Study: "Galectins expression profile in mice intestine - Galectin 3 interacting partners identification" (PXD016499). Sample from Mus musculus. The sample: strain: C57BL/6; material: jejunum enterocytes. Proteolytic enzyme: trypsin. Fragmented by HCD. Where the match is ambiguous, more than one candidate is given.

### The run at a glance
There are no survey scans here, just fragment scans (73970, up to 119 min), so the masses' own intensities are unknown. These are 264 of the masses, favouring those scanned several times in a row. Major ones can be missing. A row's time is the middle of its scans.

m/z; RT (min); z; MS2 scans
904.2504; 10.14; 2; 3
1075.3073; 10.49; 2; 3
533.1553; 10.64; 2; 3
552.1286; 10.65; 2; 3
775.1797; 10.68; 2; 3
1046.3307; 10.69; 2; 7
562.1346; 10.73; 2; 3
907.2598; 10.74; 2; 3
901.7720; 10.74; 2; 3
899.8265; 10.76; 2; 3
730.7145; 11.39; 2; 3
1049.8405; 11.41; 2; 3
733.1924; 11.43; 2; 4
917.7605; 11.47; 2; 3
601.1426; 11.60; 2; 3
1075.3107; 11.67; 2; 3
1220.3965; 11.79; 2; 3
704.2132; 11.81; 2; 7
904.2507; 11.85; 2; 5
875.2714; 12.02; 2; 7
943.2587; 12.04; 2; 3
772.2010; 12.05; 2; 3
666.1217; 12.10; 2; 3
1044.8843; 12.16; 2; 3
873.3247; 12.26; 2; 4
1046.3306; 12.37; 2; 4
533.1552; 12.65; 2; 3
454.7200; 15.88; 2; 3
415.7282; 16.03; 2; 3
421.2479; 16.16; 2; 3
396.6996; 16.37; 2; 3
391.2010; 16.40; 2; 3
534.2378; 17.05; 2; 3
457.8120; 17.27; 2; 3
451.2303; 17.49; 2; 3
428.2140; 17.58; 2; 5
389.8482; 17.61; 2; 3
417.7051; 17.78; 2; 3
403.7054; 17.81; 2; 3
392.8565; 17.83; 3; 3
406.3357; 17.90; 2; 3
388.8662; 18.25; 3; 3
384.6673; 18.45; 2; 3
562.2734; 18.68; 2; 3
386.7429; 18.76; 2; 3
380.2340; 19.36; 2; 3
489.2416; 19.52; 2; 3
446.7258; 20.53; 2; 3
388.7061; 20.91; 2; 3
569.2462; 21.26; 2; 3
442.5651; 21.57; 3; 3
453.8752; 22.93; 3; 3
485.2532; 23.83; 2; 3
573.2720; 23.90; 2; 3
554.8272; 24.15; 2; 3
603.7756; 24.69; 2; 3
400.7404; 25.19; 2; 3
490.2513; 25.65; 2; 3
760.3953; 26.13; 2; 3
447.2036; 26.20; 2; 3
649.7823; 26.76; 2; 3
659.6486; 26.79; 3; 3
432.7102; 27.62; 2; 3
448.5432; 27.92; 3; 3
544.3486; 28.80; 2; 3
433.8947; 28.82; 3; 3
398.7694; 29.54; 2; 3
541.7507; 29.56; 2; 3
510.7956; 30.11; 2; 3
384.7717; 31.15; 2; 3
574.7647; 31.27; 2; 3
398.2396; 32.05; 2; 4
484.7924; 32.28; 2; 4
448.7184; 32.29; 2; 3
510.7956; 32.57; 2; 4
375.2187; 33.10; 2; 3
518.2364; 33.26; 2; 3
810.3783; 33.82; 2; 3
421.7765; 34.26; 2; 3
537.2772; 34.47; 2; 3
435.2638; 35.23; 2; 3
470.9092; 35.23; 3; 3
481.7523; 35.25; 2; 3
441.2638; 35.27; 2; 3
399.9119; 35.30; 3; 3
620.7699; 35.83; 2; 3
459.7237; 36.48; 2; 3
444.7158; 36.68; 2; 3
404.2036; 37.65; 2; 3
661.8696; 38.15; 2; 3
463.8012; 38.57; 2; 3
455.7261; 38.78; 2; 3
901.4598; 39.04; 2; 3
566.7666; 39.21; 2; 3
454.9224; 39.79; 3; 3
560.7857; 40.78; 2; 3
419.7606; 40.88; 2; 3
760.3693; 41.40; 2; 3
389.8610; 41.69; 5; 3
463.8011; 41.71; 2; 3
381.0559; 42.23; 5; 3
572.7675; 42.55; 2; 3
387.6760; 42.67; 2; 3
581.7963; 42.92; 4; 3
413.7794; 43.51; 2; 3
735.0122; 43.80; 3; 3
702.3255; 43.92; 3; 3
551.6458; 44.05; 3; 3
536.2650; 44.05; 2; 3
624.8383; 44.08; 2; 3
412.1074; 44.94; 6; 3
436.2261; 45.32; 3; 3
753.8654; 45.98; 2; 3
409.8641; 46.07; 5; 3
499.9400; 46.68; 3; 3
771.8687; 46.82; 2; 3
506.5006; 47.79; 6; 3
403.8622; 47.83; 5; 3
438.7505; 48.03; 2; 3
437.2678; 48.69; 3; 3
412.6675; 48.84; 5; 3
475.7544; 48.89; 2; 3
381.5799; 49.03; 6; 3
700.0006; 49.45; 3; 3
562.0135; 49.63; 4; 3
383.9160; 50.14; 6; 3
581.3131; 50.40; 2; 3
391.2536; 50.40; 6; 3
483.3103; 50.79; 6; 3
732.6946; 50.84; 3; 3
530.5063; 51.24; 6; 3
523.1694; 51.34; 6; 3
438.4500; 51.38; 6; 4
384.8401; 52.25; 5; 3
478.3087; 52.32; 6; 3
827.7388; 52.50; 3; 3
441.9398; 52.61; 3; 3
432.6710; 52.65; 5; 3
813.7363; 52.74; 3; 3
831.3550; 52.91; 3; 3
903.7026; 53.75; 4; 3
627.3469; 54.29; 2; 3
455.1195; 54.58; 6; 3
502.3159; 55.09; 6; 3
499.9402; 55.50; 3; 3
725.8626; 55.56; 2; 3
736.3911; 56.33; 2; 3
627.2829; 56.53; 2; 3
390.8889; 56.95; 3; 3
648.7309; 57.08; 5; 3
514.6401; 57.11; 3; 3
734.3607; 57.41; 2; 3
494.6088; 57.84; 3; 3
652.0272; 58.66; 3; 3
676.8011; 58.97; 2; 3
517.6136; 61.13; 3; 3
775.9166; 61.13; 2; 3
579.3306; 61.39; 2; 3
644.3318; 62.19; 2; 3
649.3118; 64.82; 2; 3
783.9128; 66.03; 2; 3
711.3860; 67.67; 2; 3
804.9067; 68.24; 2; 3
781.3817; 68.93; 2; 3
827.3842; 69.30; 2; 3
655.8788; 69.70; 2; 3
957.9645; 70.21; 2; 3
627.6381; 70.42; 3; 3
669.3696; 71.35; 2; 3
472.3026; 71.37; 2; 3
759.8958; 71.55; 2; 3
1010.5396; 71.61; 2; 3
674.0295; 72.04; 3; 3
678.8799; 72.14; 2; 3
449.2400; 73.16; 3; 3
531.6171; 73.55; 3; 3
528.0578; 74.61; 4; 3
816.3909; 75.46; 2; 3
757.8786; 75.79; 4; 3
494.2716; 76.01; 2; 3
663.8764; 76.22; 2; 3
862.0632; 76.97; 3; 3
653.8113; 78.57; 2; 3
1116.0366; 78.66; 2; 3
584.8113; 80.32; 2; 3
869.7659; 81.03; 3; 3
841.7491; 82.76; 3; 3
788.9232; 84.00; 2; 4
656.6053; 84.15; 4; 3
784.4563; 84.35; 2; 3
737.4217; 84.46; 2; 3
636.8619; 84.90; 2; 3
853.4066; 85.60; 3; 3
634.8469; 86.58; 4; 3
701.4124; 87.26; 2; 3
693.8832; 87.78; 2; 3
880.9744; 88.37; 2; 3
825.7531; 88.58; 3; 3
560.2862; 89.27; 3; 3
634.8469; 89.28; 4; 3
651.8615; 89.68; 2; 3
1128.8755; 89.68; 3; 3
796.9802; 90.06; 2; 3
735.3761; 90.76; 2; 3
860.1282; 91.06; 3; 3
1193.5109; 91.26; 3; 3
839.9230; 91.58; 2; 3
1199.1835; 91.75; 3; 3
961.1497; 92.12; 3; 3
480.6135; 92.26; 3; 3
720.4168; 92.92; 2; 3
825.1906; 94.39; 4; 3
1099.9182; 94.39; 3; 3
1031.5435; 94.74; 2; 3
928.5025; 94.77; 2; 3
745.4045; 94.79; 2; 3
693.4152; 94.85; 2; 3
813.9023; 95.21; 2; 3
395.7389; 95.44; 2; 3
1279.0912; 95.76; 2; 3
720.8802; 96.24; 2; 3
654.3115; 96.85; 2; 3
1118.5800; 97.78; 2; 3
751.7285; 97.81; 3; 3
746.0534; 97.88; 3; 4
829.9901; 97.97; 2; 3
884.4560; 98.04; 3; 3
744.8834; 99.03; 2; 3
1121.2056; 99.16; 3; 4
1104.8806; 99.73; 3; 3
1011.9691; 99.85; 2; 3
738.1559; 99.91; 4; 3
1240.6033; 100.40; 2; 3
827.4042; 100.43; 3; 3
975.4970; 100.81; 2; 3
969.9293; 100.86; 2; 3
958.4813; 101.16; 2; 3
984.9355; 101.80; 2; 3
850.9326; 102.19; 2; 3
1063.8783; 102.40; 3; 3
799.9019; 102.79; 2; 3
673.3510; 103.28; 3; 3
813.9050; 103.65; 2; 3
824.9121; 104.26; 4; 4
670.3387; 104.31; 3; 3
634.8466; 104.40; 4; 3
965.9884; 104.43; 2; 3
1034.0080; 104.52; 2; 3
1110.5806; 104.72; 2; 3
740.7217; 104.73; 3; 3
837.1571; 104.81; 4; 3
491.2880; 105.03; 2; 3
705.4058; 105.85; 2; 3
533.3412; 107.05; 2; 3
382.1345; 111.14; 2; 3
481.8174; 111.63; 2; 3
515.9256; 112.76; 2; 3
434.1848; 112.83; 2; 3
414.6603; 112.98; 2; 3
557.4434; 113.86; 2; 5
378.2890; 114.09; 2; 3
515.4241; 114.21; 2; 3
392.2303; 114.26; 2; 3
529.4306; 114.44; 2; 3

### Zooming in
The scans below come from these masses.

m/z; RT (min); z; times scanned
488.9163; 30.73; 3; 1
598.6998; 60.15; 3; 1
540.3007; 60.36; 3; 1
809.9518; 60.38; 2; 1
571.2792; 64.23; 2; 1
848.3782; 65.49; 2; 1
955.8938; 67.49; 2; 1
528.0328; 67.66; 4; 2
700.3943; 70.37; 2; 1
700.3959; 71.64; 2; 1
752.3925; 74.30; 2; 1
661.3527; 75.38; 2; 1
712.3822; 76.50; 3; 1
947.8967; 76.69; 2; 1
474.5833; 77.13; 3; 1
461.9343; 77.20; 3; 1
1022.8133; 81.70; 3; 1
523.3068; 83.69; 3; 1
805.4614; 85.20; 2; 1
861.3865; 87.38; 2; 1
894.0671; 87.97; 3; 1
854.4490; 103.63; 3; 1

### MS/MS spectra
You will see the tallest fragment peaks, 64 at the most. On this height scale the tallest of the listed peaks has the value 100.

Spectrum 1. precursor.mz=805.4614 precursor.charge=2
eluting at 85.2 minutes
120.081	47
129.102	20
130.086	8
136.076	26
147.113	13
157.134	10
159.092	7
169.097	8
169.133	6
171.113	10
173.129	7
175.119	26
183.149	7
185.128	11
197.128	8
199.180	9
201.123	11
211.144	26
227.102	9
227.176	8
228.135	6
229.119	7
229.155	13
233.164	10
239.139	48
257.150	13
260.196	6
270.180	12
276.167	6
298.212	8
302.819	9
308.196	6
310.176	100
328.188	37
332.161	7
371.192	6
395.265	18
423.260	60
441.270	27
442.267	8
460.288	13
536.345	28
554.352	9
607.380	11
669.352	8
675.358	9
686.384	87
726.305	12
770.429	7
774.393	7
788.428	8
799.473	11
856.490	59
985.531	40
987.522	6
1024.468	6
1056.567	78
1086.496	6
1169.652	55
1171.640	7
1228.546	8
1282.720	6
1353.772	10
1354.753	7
Fragment annotation: {"IA-28 internal": 157.134, "GI internal": 171.113, "y1": 175.119, "IP-28 internal": 183.149, "IA internal": 185.128, "II-28 internal": 199.180, "IP internal": 211.144, "PE internal": 227.102, "II internal": 227.176, "a2": 229.155, "b2-18": 239.139, "b2": 257.150, "y2": 276.167, "IAI internal": 298.212, "b3-18": 310.176, "b3": 328.188, "IAEG internal": 371.192, "b4-18": 423.260, "b4": 441.270, "y4": 460.288, "b5-18": 536.345, "b5": 554.352, "b6-18": 607.380, "y6-17": 669.352, "y6": 686.384, "y7": 799.473, "y8": 856.490, "y9": 985.531, "y10": 1056.567, "y11": 1169.652, "y13": 1353.772}
Ranking: {"[Acetyl]-TIAIIAEGIPEALTR": "55%"}

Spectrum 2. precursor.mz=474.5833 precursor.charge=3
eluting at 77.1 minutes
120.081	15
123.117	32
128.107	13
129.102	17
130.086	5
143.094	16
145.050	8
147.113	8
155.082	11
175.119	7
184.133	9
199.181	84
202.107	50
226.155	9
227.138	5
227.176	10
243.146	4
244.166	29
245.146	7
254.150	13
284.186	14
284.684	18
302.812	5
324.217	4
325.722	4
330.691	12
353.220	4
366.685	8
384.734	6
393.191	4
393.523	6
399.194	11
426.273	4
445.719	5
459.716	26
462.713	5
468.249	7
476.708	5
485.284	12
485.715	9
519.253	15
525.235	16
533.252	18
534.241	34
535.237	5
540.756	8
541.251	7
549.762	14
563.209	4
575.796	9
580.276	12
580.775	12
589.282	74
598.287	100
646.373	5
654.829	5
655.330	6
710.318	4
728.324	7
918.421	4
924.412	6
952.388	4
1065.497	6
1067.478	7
Fragment annotation: {"Imm-F": 120.081, "y1-18": 129.102, "y1-17": 130.086, "y1": 147.113, "PG internal": 155.082, "a2": 199.181, "y2-18": 226.155, "y2-17": 227.138, "b2": 227.176, "y2": 244.166, "PGV internal": 254.150, "PGVV internal": 353.220, "y11(3+)": 399.194, "y8-18(2+)": 462.713, "y10-18(2+)": 540.756, "y10-17(2+)": 541.251, "y10(2+)": 549.762, "y11-18(2+)": 589.282, "y11(2+)": 598.287, "y12(2+)": 654.829, "y12(2+) iso1": 655.330, "b9": 918.421, "y8-18": 924.412, "b10": 1065.497}
Ranking: {"IIPGVVDGEFLPK plus a calcium ion in place of two protons (+37.947 Da), site not determined": "90%"}

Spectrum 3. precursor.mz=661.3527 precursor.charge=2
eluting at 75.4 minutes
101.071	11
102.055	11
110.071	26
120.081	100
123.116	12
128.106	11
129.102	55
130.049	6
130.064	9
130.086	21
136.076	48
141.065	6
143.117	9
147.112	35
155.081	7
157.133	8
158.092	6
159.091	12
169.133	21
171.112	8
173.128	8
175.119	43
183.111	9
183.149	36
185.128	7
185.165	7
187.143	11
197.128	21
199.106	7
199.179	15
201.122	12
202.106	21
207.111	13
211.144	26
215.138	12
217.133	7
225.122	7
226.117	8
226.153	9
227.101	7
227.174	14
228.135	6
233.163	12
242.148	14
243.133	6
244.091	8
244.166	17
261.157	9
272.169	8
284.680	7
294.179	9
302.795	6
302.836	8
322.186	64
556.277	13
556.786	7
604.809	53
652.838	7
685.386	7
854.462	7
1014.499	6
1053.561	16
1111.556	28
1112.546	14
Fragment annotation: {"Imm-Q": 101.071, "Imm-F": 120.081, "y1-18": 129.102, "y1-17": 130.086, "y1": 147.112, "a2": 183.149, "b2": 211.144, "y2": 294.179, "y9(2+)": 556.277, "y10(2+)": 604.809, "precursor-17(2+)": 652.838, "y7": 854.462, "y8": 1014.499, "y9": 1111.556}
Ranking: {"LPPC[Carbamidomethyl]TIFQAFK": "99%"}

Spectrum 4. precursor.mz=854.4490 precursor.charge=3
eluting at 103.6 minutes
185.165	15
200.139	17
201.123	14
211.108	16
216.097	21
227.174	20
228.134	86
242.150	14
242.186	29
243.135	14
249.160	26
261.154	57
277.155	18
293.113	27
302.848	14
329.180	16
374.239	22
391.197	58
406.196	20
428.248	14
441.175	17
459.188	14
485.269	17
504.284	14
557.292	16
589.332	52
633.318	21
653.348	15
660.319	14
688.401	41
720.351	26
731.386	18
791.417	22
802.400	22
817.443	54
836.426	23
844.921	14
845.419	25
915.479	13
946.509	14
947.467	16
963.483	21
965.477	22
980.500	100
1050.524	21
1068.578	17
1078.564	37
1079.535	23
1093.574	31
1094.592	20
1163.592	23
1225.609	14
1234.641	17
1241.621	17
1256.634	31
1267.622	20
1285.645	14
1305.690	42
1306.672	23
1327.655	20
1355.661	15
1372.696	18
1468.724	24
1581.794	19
Fragment annotation: {"a2": 200.139, "b2-17": 211.108, "SQ internal": 216.097, "b2": 228.134, "QL internal": 242.150, "LK internal": 242.186, "IE internal": 243.135, "YI-28 internal": 249.160, "y2": 261.154, "YI internal": 277.155, "YE internal": 293.113, "SQL internal": 329.180, "y3": 374.239, "b3": 391.197, "YIE internal": 406.196, "VSQL internal": 428.248, "y4-17": 485.269, "b4": 504.284, "y5": 589.332, "b5": 633.318, "b12(2+)": 653.348, "y6": 688.401, "b14(2+)": 791.417, "y7": 817.443, "y8-17": 963.483, "y8": 980.500, "b9": 1050.524, "y9": 1093.574, "b10": 1163.592, "b11": 1234.641, "y10": 1256.634, "b12": 1305.690, "b13": 1468.724}
Ranking: {"LNYIEGTKMLAAYLYEVSQLKN": "99%"}

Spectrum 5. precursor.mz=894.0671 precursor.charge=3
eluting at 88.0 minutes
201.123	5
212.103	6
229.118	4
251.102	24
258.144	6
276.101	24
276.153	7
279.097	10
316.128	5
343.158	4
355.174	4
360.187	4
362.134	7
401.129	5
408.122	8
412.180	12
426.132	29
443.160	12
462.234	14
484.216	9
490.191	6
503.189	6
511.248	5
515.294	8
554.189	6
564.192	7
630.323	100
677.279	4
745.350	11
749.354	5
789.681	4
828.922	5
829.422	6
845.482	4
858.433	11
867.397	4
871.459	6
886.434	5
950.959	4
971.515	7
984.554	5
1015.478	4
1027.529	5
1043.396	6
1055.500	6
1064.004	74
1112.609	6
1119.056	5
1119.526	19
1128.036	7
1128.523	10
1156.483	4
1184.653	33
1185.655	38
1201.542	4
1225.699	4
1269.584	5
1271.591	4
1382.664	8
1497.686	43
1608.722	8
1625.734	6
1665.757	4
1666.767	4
Fragment annotation: {"DL-28 internal": 201.123, "DL internal": 229.118, "a2": 251.102, "y2-18": 258.144, "M[Oxidation]Q internal": 276.101, "y2": 276.153, "b2": 279.097, "WE internal": 316.128, "PAW internal": 355.174, "b3-64": 362.134, "b3-18": 408.122, "b3": 426.132, "y3": 462.234, "PAWE internal": 484.216, "b4-64": 490.191, "b4": 554.189, "y5": 630.323, "y6": 745.350, "y13(2+)": 828.922, "y13(2+) iso1": 829.422, "y7": 858.433, "y14(2+)": 886.434, "y15(2+)": 950.959, "y8": 971.515, "y16(2+)": 1015.478, "y17(2+)": 1064.004, "y18-17(2+)": 1119.526, "y18(2+)": 1128.036, "y19(2+)": 1201.542}
Ranking: {"DYM[Oxidation]QPEEDWDRDLLLDPAWEK": "99%"}

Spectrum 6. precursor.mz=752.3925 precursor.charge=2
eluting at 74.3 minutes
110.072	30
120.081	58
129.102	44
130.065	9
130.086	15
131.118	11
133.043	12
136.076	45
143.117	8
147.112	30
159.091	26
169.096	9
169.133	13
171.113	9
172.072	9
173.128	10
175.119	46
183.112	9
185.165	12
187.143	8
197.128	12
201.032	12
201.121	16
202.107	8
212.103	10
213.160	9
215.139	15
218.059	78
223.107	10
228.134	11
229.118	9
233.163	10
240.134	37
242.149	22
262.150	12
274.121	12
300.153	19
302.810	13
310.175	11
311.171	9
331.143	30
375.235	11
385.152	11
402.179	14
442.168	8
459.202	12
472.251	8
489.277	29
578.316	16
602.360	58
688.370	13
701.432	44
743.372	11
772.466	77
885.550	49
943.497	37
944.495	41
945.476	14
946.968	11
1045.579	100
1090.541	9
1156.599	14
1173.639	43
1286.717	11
Fragment annotation: {"Imm-C(cam)": 133.043, "AV-28 internal": 143.117, "AV internal": 171.113, "LS-28 internal": 173.128, "y1": 175.119, "LS-18 internal": 183.112, "VL-28 internal": 185.165, "LS internal": 201.121, "VL internal": 213.160, "b2": 218.059, "LN internal": 228.134, "LQ internal": 242.149, "y2": 262.150, "C[Carbamidomethyl]L internal": 274.121, "b3": 331.143, "y3": 375.235, "C[Carbamidomethyl]LQ internal": 402.179, "b4": 459.202, "y4-17": 472.251, "y4": 489.277, "y10-18(2+)": 578.316, "y5": 602.360, "y6": 701.432, "y7": 772.466, "y8": 885.550, "y9": 1045.579, "y10": 1173.639, "y11": 1286.717}
Ranking: {"GC[Carbamidomethyl]LQC[Carbamidomethyl]LAVLNLSR": "99%"}

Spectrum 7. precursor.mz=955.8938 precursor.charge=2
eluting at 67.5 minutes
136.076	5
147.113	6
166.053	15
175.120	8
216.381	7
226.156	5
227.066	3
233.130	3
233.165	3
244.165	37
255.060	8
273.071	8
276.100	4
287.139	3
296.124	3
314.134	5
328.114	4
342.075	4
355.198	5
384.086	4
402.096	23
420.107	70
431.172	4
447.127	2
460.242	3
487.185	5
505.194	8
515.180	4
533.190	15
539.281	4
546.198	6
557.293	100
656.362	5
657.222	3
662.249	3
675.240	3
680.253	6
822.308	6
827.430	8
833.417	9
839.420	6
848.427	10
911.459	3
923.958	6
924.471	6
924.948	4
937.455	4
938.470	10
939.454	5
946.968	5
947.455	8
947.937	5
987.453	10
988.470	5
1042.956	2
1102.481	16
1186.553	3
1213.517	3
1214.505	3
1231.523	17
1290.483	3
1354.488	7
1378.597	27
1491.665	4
Fragment annotation: {"y1": 147.113, "y2-18": 226.156, "y2": 244.165, "b2-18": 255.060, "b2": 273.071, "PSE-18 internal": 296.124, "PSE internal": 314.134, "y3-18": 355.198, "b3-18": 402.096, "b3": 420.107, "C[Carbamidomethyl]GNV internal": 431.172, "DC[Carbamidomethyl]GN internal": 447.127, "y4": 460.242, "a4": 505.194, "b4-18": 515.180, "b4": 533.190, "y5-18": 539.281, "y5": 557.293, "y6": 656.362, "b5-18": 662.249, "b5": 680.253, "y8": 827.430, "y9": 987.453, "y10": 1102.481, "y11-18": 1213.517, "y11-17": 1214.505, "y11": 1231.523, "b11": 1354.488, "y12": 1378.597, "y13": 1491.665}
Ranking: {"[Acetyl]-DDM[Oxidation]IFEDC[Carbamidomethyl]GNVPSEPK": "70%"}

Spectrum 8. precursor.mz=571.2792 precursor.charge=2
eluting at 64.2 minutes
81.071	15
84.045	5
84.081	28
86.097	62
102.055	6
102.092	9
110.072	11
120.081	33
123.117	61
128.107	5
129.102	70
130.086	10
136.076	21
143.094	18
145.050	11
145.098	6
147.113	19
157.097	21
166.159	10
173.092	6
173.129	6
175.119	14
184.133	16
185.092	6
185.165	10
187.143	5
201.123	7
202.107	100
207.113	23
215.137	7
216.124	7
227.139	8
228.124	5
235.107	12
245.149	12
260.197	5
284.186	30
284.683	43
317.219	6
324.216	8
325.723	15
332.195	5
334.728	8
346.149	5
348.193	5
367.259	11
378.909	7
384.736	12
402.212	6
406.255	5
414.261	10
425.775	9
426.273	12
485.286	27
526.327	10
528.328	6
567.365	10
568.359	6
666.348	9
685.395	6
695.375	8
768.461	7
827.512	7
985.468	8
Fragment annotation: {"Imm-K-17": 84.081, "Imm-F": 120.081, "a2": 129.102, "y1-17": 130.086, "y1": 147.113, "b2": 157.097, "y3": 317.219, "y6": 666.348, "y9": 985.468}
Ranking: {"GVDGFSFDAVK": "90%"}

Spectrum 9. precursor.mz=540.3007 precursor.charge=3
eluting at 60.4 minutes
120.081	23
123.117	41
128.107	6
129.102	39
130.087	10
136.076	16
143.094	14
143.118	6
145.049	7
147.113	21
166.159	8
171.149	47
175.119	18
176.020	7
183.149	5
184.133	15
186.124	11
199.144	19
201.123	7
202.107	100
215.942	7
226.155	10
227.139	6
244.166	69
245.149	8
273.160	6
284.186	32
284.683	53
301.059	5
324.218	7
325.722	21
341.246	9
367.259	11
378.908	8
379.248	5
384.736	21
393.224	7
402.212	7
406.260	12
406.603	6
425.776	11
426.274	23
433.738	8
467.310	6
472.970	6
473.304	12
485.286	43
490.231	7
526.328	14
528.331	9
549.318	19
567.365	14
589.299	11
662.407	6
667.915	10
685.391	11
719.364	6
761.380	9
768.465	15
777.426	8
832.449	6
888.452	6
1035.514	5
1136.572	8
Fragment annotation: {"Imm-F": 120.081, "y1-18": 129.102, "y1-17": 130.087, "y1": 147.113, "a2": 171.149, "b2": 199.144, "y2-18": 226.155, "y2-17": 227.139, "y2": 244.166, "y4": 490.231, "y5": 589.299, "y8": 888.452, "y9": 1035.514, "y10": 1136.572}
Ranking: {"VVVGKTFDAIVMDPK": "99%"}

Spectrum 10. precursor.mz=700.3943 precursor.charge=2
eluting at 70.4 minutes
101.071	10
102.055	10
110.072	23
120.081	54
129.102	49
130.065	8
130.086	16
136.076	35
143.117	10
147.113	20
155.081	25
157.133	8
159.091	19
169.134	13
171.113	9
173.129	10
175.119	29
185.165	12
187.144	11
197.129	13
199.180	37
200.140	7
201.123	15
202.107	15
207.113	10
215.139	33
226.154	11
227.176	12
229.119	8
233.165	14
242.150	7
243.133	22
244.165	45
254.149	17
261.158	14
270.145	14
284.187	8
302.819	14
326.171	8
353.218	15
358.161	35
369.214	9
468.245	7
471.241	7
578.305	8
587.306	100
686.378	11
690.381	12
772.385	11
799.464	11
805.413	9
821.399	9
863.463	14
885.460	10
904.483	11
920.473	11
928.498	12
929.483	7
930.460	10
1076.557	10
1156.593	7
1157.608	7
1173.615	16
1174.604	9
Fragment annotation: nothing assigned
Ranking: unassigned

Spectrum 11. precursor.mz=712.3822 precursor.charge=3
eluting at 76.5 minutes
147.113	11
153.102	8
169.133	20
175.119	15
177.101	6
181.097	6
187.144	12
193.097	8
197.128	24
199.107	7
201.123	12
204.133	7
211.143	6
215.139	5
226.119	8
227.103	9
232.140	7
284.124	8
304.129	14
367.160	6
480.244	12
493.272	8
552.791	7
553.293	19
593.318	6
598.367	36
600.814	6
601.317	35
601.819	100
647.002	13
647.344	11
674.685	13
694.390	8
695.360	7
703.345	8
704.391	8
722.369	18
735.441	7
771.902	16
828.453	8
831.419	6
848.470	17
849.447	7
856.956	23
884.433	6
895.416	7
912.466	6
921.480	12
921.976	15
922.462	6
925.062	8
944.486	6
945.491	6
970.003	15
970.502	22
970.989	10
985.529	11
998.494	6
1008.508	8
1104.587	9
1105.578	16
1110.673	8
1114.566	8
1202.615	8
Fragment annotation: {"y1": 147.113, "a2": 169.133, "b2": 197.128, "GPE internal": 284.124, "b5": 480.244, "y9(2+)": 493.272, "b6": 593.318, "y18(3+)": 647.002, "y13(2+)": 722.369, "y14(2+)": 771.902, "y15(2+)": 828.453, "b16(2+)": 831.419, "y8": 848.470, "y16(2+)": 856.956, "y17-18(2+)": 912.466, "y17(2+)": 921.480, "y17(2+) iso1": 921.976, "y18(2+)": 970.003, "y18(2+) iso1": 970.502, "y9": 985.529, "y10": 1114.566}
Ranking: {"[Delta:H(2)C(2)]-IGPEGLVTEVEHGGFLGNRK": "85%"}

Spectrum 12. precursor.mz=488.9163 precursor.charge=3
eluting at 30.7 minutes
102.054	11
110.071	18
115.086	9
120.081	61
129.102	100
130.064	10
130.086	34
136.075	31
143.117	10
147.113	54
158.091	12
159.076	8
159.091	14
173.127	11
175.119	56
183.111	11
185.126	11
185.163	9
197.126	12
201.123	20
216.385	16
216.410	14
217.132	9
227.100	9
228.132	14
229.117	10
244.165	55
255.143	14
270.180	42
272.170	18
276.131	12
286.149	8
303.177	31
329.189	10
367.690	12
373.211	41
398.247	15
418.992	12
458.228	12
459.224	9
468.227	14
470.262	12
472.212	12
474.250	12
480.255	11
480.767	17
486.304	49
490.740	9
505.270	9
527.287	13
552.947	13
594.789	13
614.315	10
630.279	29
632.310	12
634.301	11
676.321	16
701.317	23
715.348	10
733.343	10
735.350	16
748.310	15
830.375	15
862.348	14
Fragment annotation: {"Imm-E": 102.054, "y1-18": 129.102, "y2-17(2+)": 130.064, "y1-17": 130.086, "Imm-Y": 136.075, "y1": 147.113, "y4-17(2+)": 229.117, "y3": 373.211, "y9(2+)": 459.224, "y4": 474.250, "y5-18": 527.287, "y11(2+)": 594.789, "y6-18": 614.315, "y6": 632.310, "y12(2+)": 676.321}
Ranking: {"LYDRDVASATPEK": "99%"}

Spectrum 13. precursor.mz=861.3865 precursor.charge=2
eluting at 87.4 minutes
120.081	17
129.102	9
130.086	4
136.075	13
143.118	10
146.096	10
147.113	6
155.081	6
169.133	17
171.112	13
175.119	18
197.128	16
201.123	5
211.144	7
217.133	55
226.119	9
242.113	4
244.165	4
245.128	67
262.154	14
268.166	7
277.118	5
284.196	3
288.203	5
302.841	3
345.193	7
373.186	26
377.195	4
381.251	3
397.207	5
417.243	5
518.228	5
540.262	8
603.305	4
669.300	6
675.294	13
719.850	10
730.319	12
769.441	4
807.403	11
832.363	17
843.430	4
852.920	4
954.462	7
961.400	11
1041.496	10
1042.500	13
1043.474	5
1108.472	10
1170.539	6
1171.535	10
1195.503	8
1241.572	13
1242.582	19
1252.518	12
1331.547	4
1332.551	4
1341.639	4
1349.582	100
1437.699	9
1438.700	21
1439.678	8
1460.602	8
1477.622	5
Fragment annotation: {"Imm-F": 120.081, "Imm-Y": 136.075, "a1": 146.096, "PG internal": 155.081, "y1": 175.119, "a2": 217.133, "QP internal": 226.119, "PGS internal": 242.113, "b2": 245.128, "FE internal": 277.118, "a3": 345.193, "b3": 373.186, "y3": 377.195, "y4": 540.262, "y5": 669.300, "y11(2+)": 675.294, "y12-18(2+)": 730.319, "y6": 832.363, "y7": 961.400, "y8": 1108.472, "y9": 1195.503, "y10": 1252.518, "y11-17": 1332.551, "y11": 1349.582, "y12-17": 1460.602, "y12": 1477.622}
Ranking: {"[Delta:H(2)C(2)]-FAQPGSFEYEYAMR": "85%"}

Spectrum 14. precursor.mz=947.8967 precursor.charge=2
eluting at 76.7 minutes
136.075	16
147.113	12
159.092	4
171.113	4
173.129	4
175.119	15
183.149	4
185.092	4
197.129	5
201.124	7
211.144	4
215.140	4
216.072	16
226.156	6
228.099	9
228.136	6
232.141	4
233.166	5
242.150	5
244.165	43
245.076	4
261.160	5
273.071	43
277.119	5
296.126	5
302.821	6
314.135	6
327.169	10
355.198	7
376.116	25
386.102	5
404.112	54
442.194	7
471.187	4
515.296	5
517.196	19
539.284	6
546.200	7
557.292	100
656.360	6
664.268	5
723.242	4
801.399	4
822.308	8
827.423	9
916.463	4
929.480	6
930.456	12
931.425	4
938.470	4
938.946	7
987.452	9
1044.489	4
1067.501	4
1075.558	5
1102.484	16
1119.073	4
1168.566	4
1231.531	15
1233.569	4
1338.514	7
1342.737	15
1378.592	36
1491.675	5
Fragment annotation: {"y1": 147.113, "PS internal": 185.092, "VP internal": 197.129, "y2-18": 226.156, "IF-28 internal": 233.166, "y2": 244.165, "a2": 245.076, "IF internal": 261.160, "b2": 273.071, "FE internal": 277.119, "PSE-18 internal": 296.126, "PSE internal": 314.135, "y3-18": 355.198, "a3": 376.116, "b3-18": 386.102, "b3": 404.112, "b4": 517.196, "y5-18": 539.284, "y5": 557.292, "y6": 656.360, "b5": 664.268, "y8": 827.423, "y9": 987.452, "y10": 1102.484, "y11": 1231.531, "y12": 1378.592, "y13": 1491.675}
Ranking: {"[Acetyl]-DDMIFEDC[Carbamidomethyl]GNVPSEPK": "85%"}

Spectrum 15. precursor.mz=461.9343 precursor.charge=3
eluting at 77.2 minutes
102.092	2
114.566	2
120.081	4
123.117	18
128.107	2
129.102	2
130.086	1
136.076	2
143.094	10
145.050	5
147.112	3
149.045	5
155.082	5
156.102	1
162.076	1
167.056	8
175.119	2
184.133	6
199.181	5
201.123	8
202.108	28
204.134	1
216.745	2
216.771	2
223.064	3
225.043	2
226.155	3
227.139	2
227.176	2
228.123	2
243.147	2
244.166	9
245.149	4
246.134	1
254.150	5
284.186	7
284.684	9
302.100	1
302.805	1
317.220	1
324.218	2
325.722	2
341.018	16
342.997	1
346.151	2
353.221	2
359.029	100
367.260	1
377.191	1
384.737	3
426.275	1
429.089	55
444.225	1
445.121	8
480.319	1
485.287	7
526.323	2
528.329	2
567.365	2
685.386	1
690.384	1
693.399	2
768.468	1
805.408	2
Against scan 2, the neutral mass is about 37.95 Da lighter. Shared peaks include that scan's b2, y1 and y2.
Fragment annotation: {"Imm-F": 120.081, "y1-18": 129.102, "y1-17": 130.086, "y1": 147.112, "a2": 199.181, "y2-18": 226.155, "y2-17": 227.139, "b2": 227.176, "y2": 244.166, "y8-17(2+)": 444.225, "b5": 480.319, "y6": 690.384, "y7": 805.408}
Ranking: {"IIPGVVDGEFLPK": "90%"}

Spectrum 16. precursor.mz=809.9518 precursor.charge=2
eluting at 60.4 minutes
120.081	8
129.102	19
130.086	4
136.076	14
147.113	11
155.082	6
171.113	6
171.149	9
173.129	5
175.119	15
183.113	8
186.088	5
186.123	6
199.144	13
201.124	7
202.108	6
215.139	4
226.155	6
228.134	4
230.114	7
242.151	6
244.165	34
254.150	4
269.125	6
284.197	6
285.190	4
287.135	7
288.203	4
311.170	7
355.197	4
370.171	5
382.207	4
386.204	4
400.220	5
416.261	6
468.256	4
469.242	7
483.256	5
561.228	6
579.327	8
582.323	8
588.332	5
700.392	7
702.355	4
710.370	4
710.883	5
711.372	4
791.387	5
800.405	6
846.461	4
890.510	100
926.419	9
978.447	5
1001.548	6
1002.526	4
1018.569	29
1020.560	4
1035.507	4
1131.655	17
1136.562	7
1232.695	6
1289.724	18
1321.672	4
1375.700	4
Fragment annotation: {"Imm-Y": 136.076, "a2": 173.129, "y1": 175.119, "b2-18": 183.113, "QG internal": 186.088, "b2": 201.124, "TL internal": 215.139, "TQ internal": 230.114, "LQ internal": 242.151, "TQG-18 internal": 269.125, "TQG internal": 287.135, "y2": 288.203, "b3-18": 311.170, "b4": 386.204, "QGTL internal": 400.220, "y3": 416.261, "b5-18": 469.242, "y4": 579.327, "b6-18": 582.323, "y12-18(2+)": 700.392, "b7-17": 711.372, "y7": 890.510, "y8-17": 1001.548, "y8": 1018.569, "y9": 1131.655, "y10": 1232.695, "y11": 1289.724}
Ranking: {"VTQGTLQPTLYQIR with an M+1 precursor": "90%", "VVVGKTFDAIVMDPK": "5%"}
More than one peptide fits the precursor and some of the fragments.

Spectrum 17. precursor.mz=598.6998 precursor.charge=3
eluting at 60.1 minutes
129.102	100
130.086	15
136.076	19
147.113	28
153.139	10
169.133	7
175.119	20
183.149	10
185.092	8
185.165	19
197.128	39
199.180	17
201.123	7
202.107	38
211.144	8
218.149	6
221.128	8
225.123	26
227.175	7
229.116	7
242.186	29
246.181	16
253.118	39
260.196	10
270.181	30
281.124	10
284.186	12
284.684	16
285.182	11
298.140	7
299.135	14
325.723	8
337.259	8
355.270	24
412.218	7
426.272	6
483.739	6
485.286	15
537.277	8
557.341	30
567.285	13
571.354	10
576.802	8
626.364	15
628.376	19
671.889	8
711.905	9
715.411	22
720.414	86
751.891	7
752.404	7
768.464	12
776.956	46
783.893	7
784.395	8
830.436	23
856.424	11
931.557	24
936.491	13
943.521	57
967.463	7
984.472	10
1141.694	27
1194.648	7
Fragment annotation: {"y1-18": 129.102, "y1-17": 130.086, "y1": 147.113, "b3-18(2+)": 169.133, "b4-17(2+)": 218.149, "b2": 242.186, "y2": 246.181, "b5(2+)": 270.181, "PSN-18 internal": 281.124, "PSN internal": 299.135, "b3-18": 337.259, "b3": 355.270, "LPSN internal": 412.218, "KLPS internal": 426.272, "y10(2+)": 571.354, "y11(2+)": 628.376, "y12(2+)": 671.889, "y13-17(2+)": 711.905, "y13(2+)": 720.414, "y14(2+)": 776.956, "y8": 931.557, "y10": 1141.694}
Ranking: {"IKLPSNPISTLRVEVK": "99%"}

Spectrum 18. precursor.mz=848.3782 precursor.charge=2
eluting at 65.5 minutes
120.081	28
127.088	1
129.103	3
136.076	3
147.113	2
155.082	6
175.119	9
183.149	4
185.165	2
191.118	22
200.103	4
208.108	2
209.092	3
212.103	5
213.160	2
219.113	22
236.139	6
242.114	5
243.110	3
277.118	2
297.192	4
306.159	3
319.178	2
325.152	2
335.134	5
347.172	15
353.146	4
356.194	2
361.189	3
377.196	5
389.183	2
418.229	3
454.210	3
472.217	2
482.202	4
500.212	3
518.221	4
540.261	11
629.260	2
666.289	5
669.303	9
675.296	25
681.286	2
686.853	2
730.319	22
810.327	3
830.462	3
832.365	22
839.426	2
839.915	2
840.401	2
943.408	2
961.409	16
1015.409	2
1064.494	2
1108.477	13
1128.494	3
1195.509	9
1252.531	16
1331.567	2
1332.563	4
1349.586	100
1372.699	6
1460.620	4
Against scan 13, the neutral mass is about 26.02 Da lighter. Recurring here: scan 13's y5, y6, y7, y8, y9, y10, y11 and y11(2+). Moved by the same mass: scan 13's b2 to 219.113, b3 to 347.172.
Fragment annotation: {"Imm-F": 120.081, "PG-28 internal": 127.088, "Imm-Y": 136.076, "PG internal": 155.082, "y1": 175.119, "a2": 191.118, "AQ internal": 200.103, "b2": 219.113, "PGS internal": 242.114, "FE internal": 277.118, "y2": 306.159, "a3": 319.178, "b3": 347.172, "y3": 377.196, "PGSF internal": 389.183, "PGSFE internal": 518.221, "y4": 540.261, "y11-18(2+)": 666.289, "y5": 669.303, "y11(2+)": 675.296, "PGSFEY internal": 681.286, "y12-18(2+)": 730.319, "y6": 832.365, "y7": 961.409, "y8": 1108.477, "y9": 1195.509, "y10": 1252.531, "y11-18": 1331.567, "y11-17": 1332.563, "y11": 1349.586, "y12-17": 1460.620}
Ranking: {"FAQPGSFEYEYAMR": "99%"}

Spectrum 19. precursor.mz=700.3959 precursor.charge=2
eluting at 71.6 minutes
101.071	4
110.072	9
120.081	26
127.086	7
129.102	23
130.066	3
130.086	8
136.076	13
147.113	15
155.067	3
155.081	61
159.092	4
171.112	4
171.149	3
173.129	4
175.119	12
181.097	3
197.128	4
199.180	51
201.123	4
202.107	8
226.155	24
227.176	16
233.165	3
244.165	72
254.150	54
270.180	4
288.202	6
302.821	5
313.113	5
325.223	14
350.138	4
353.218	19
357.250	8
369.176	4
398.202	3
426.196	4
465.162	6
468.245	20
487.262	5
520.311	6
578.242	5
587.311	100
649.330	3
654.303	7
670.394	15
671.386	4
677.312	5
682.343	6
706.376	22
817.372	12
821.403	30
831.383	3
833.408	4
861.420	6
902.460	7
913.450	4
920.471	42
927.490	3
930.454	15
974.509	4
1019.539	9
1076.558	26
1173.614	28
Fragment annotation: nothing assigned
Ranking: unassigned

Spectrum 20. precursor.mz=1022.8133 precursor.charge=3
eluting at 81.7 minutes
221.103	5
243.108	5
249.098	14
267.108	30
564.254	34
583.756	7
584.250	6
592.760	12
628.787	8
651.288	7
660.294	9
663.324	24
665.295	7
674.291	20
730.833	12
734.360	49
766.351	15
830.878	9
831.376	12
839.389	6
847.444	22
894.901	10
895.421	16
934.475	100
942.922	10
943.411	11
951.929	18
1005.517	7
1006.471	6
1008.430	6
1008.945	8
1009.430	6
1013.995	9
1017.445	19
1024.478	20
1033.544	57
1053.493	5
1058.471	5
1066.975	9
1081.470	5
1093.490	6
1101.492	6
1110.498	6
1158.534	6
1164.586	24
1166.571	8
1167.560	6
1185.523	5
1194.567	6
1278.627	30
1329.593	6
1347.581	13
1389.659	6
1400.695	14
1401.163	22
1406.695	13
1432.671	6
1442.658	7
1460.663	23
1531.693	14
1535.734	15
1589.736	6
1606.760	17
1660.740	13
Fragment annotation: {"QN internal": 243.108, "b2-18": 249.098, "b2": 267.108, "y5": 564.254, "b9-18(2+)": 583.756, "b9-17(2+)": 584.250, "b9(2+)": 592.760, "y6": 663.324, "b10(2+)": 674.291, "b11(2+)": 730.833, "y7": 734.360, "b12(2+)": 766.351, "b13(2+)": 830.878, "b13(2+) iso1": 831.376, "y8": 847.444, "b14(2+)": 894.901, "y9": 934.475, "b15-18(2+)": 942.922, "b15-17(2+)": 943.411, "b15(2+)": 951.929, "b8-18": 1006.471, "b16-18(2+)": 1008.430, "b16(2+)": 1017.445, "b8": 1024.478, "y10": 1033.544, "b17-17(2+)": 1058.471, "b17(2+)": 1066.975, "b18-18(2+)": 1101.492, "b18(2+)": 1110.498, "y11": 1164.586, "y12": 1278.627, "b10": 1347.581, "y13-17": 1389.659, "y13": 1406.695, "a11": 1432.671, "b11-18": 1442.658, "b11": 1460.663, "b12": 1531.693, "y14": 1535.734, "y15-17": 1589.736, "y15": 1606.760, "b13": 1660.740}
Ranking: {"EHPDRFIEC[Carbamidomethyl]YIAEQNMVSIAVGC[Carbamidomethyl]ATR": "99%"}

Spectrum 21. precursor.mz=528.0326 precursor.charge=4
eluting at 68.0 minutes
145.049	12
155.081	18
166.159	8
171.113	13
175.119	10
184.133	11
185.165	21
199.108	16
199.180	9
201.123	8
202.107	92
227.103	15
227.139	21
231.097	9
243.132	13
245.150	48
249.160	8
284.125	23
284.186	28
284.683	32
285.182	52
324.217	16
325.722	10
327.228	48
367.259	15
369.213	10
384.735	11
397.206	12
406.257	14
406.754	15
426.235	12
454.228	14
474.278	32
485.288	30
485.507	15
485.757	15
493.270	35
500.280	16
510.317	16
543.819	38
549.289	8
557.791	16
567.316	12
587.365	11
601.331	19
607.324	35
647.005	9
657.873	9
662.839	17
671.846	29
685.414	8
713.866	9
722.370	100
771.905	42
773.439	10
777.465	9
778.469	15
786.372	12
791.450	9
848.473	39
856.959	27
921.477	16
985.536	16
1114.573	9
Compared with scan 11, this peptide measures about 26.02 Da lighter. Recurring here: scan 11's y9, y9(2+), y10, y13(2+), y14(2+), y16(2+), y17(2+) and y18(3+). Moved by the same mass: that scan's b5 to 454.228.
Fragment annotation: {"b2": 171.113, "GPE internal": 284.125, "a4": 369.213, "b4": 397.206, "a5": 426.235, "b5": 454.228, "y4": 474.278, "y18(4+)": 485.507, "y18(4+) iso1": 485.757, "y9(2+)": 493.270, "y10(2+)": 557.791, "b6": 567.316, "y5": 587.365, "y11(2+)": 607.324, "y18(3+)": 647.005, "y12-18(2+)": 662.839, "y12(2+)": 671.846, "y13(2+)": 722.370, "y14(2+)": 771.905, "y7": 791.450, "y8": 848.473, "y16(2+)": 856.959, "y17(2+)": 921.477, "y9": 985.536, "y10": 1114.573}
Ranking: {"IGPEGLVTEVEHGGFLGNRK": "99%"}

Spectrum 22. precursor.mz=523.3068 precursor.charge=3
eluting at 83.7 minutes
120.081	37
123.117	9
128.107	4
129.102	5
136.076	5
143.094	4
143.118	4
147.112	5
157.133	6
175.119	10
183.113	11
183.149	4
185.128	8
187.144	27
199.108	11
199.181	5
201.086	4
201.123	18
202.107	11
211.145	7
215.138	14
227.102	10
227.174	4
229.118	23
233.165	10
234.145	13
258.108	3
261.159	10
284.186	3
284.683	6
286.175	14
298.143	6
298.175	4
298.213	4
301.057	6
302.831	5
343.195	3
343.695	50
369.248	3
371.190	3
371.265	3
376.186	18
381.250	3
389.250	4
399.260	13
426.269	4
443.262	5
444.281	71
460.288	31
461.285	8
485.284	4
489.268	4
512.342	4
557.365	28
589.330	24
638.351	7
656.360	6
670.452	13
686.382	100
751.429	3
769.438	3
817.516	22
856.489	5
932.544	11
Fragment annotation: {"y1": 175.119, "a2": 187.144, "b2": 215.138, "AEG internal": 258.108, "b3": 286.175, "IAI internal": 298.213, "y6(2+)": 343.695, "AIIA internal": 369.248, "IAEG internal": 371.190, "a4": 371.265, "b4-18": 381.250, "y3": 389.250, "b4": 399.260, "y4-17": 443.262, "y4": 460.288, "b5": 512.342, "y5": 589.330, "y6": 686.382, "b8-18": 751.429, "b8": 769.438, "y8": 856.489}
Ranking: {"TIAIIAEGIPEALTR": "99%"}
Probable co-eluting peptide: LDFLIPLSK (2+), giving y1 147.112, b2 229.118, y2 234.145, b3 376.186, y4 444.281, b4 489.268, y5 557.365, y6 670.452, y7 817.516, y8 932.544

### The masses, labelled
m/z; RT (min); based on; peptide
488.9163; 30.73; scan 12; LYDRDVASATPEK
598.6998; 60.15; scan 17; IKLPSNPISTLRVEVK
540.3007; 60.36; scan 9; VVVGKTFDAIVMDPK
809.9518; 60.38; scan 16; VTQGTLQPTLYQIR with an M+1 precursor
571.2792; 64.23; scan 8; GVDGFSFDAVK
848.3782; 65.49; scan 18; FAQPGSFEYEYAMR
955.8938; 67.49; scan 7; [Acetyl]-DDM[Oxidation]IFEDC[Carbamidomethyl]GNVPSEPK (uncertain)
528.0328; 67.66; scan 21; IGPEGLVTEVEHGGFLGNRK
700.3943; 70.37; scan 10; no label
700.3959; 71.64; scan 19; no label
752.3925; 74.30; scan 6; GC[Carbamidomethyl]LQC[Carbamidomethyl]LAVLNLSR
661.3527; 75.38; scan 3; LPPC[Carbamidomethyl]TIFQAFK
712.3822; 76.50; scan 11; [Delta:H(2)C(2)]-IGPEGLVTEVEHGGFLGNRK
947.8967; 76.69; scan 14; [Acetyl]-DDMIFEDC[Carbamidomethyl]GNVPSEPK
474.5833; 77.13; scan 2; IIPGVVDGEFLPK + a calcium ion in place of two protons (+37.947 Da) (site open)
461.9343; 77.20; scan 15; IIPGVVDGEFLPK
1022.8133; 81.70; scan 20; EHPDRFIEC[Carbamidomethyl]YIAEQNMVSIAVGC[Carbamidomethyl]ATR
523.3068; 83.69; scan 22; TIAIIAEGIPEALTR
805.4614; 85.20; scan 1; [Acetyl]-TIAIIAEGIPEALTR (uncertain)
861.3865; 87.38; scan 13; [Delta:H(2)C(2)]-FAQPGSFEYEYAMR
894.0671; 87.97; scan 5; DYM[Oxidation]QPEEDWDRDLLLDPAWEK
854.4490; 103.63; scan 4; LNYIEGTKMLAAYLYEVSQLKN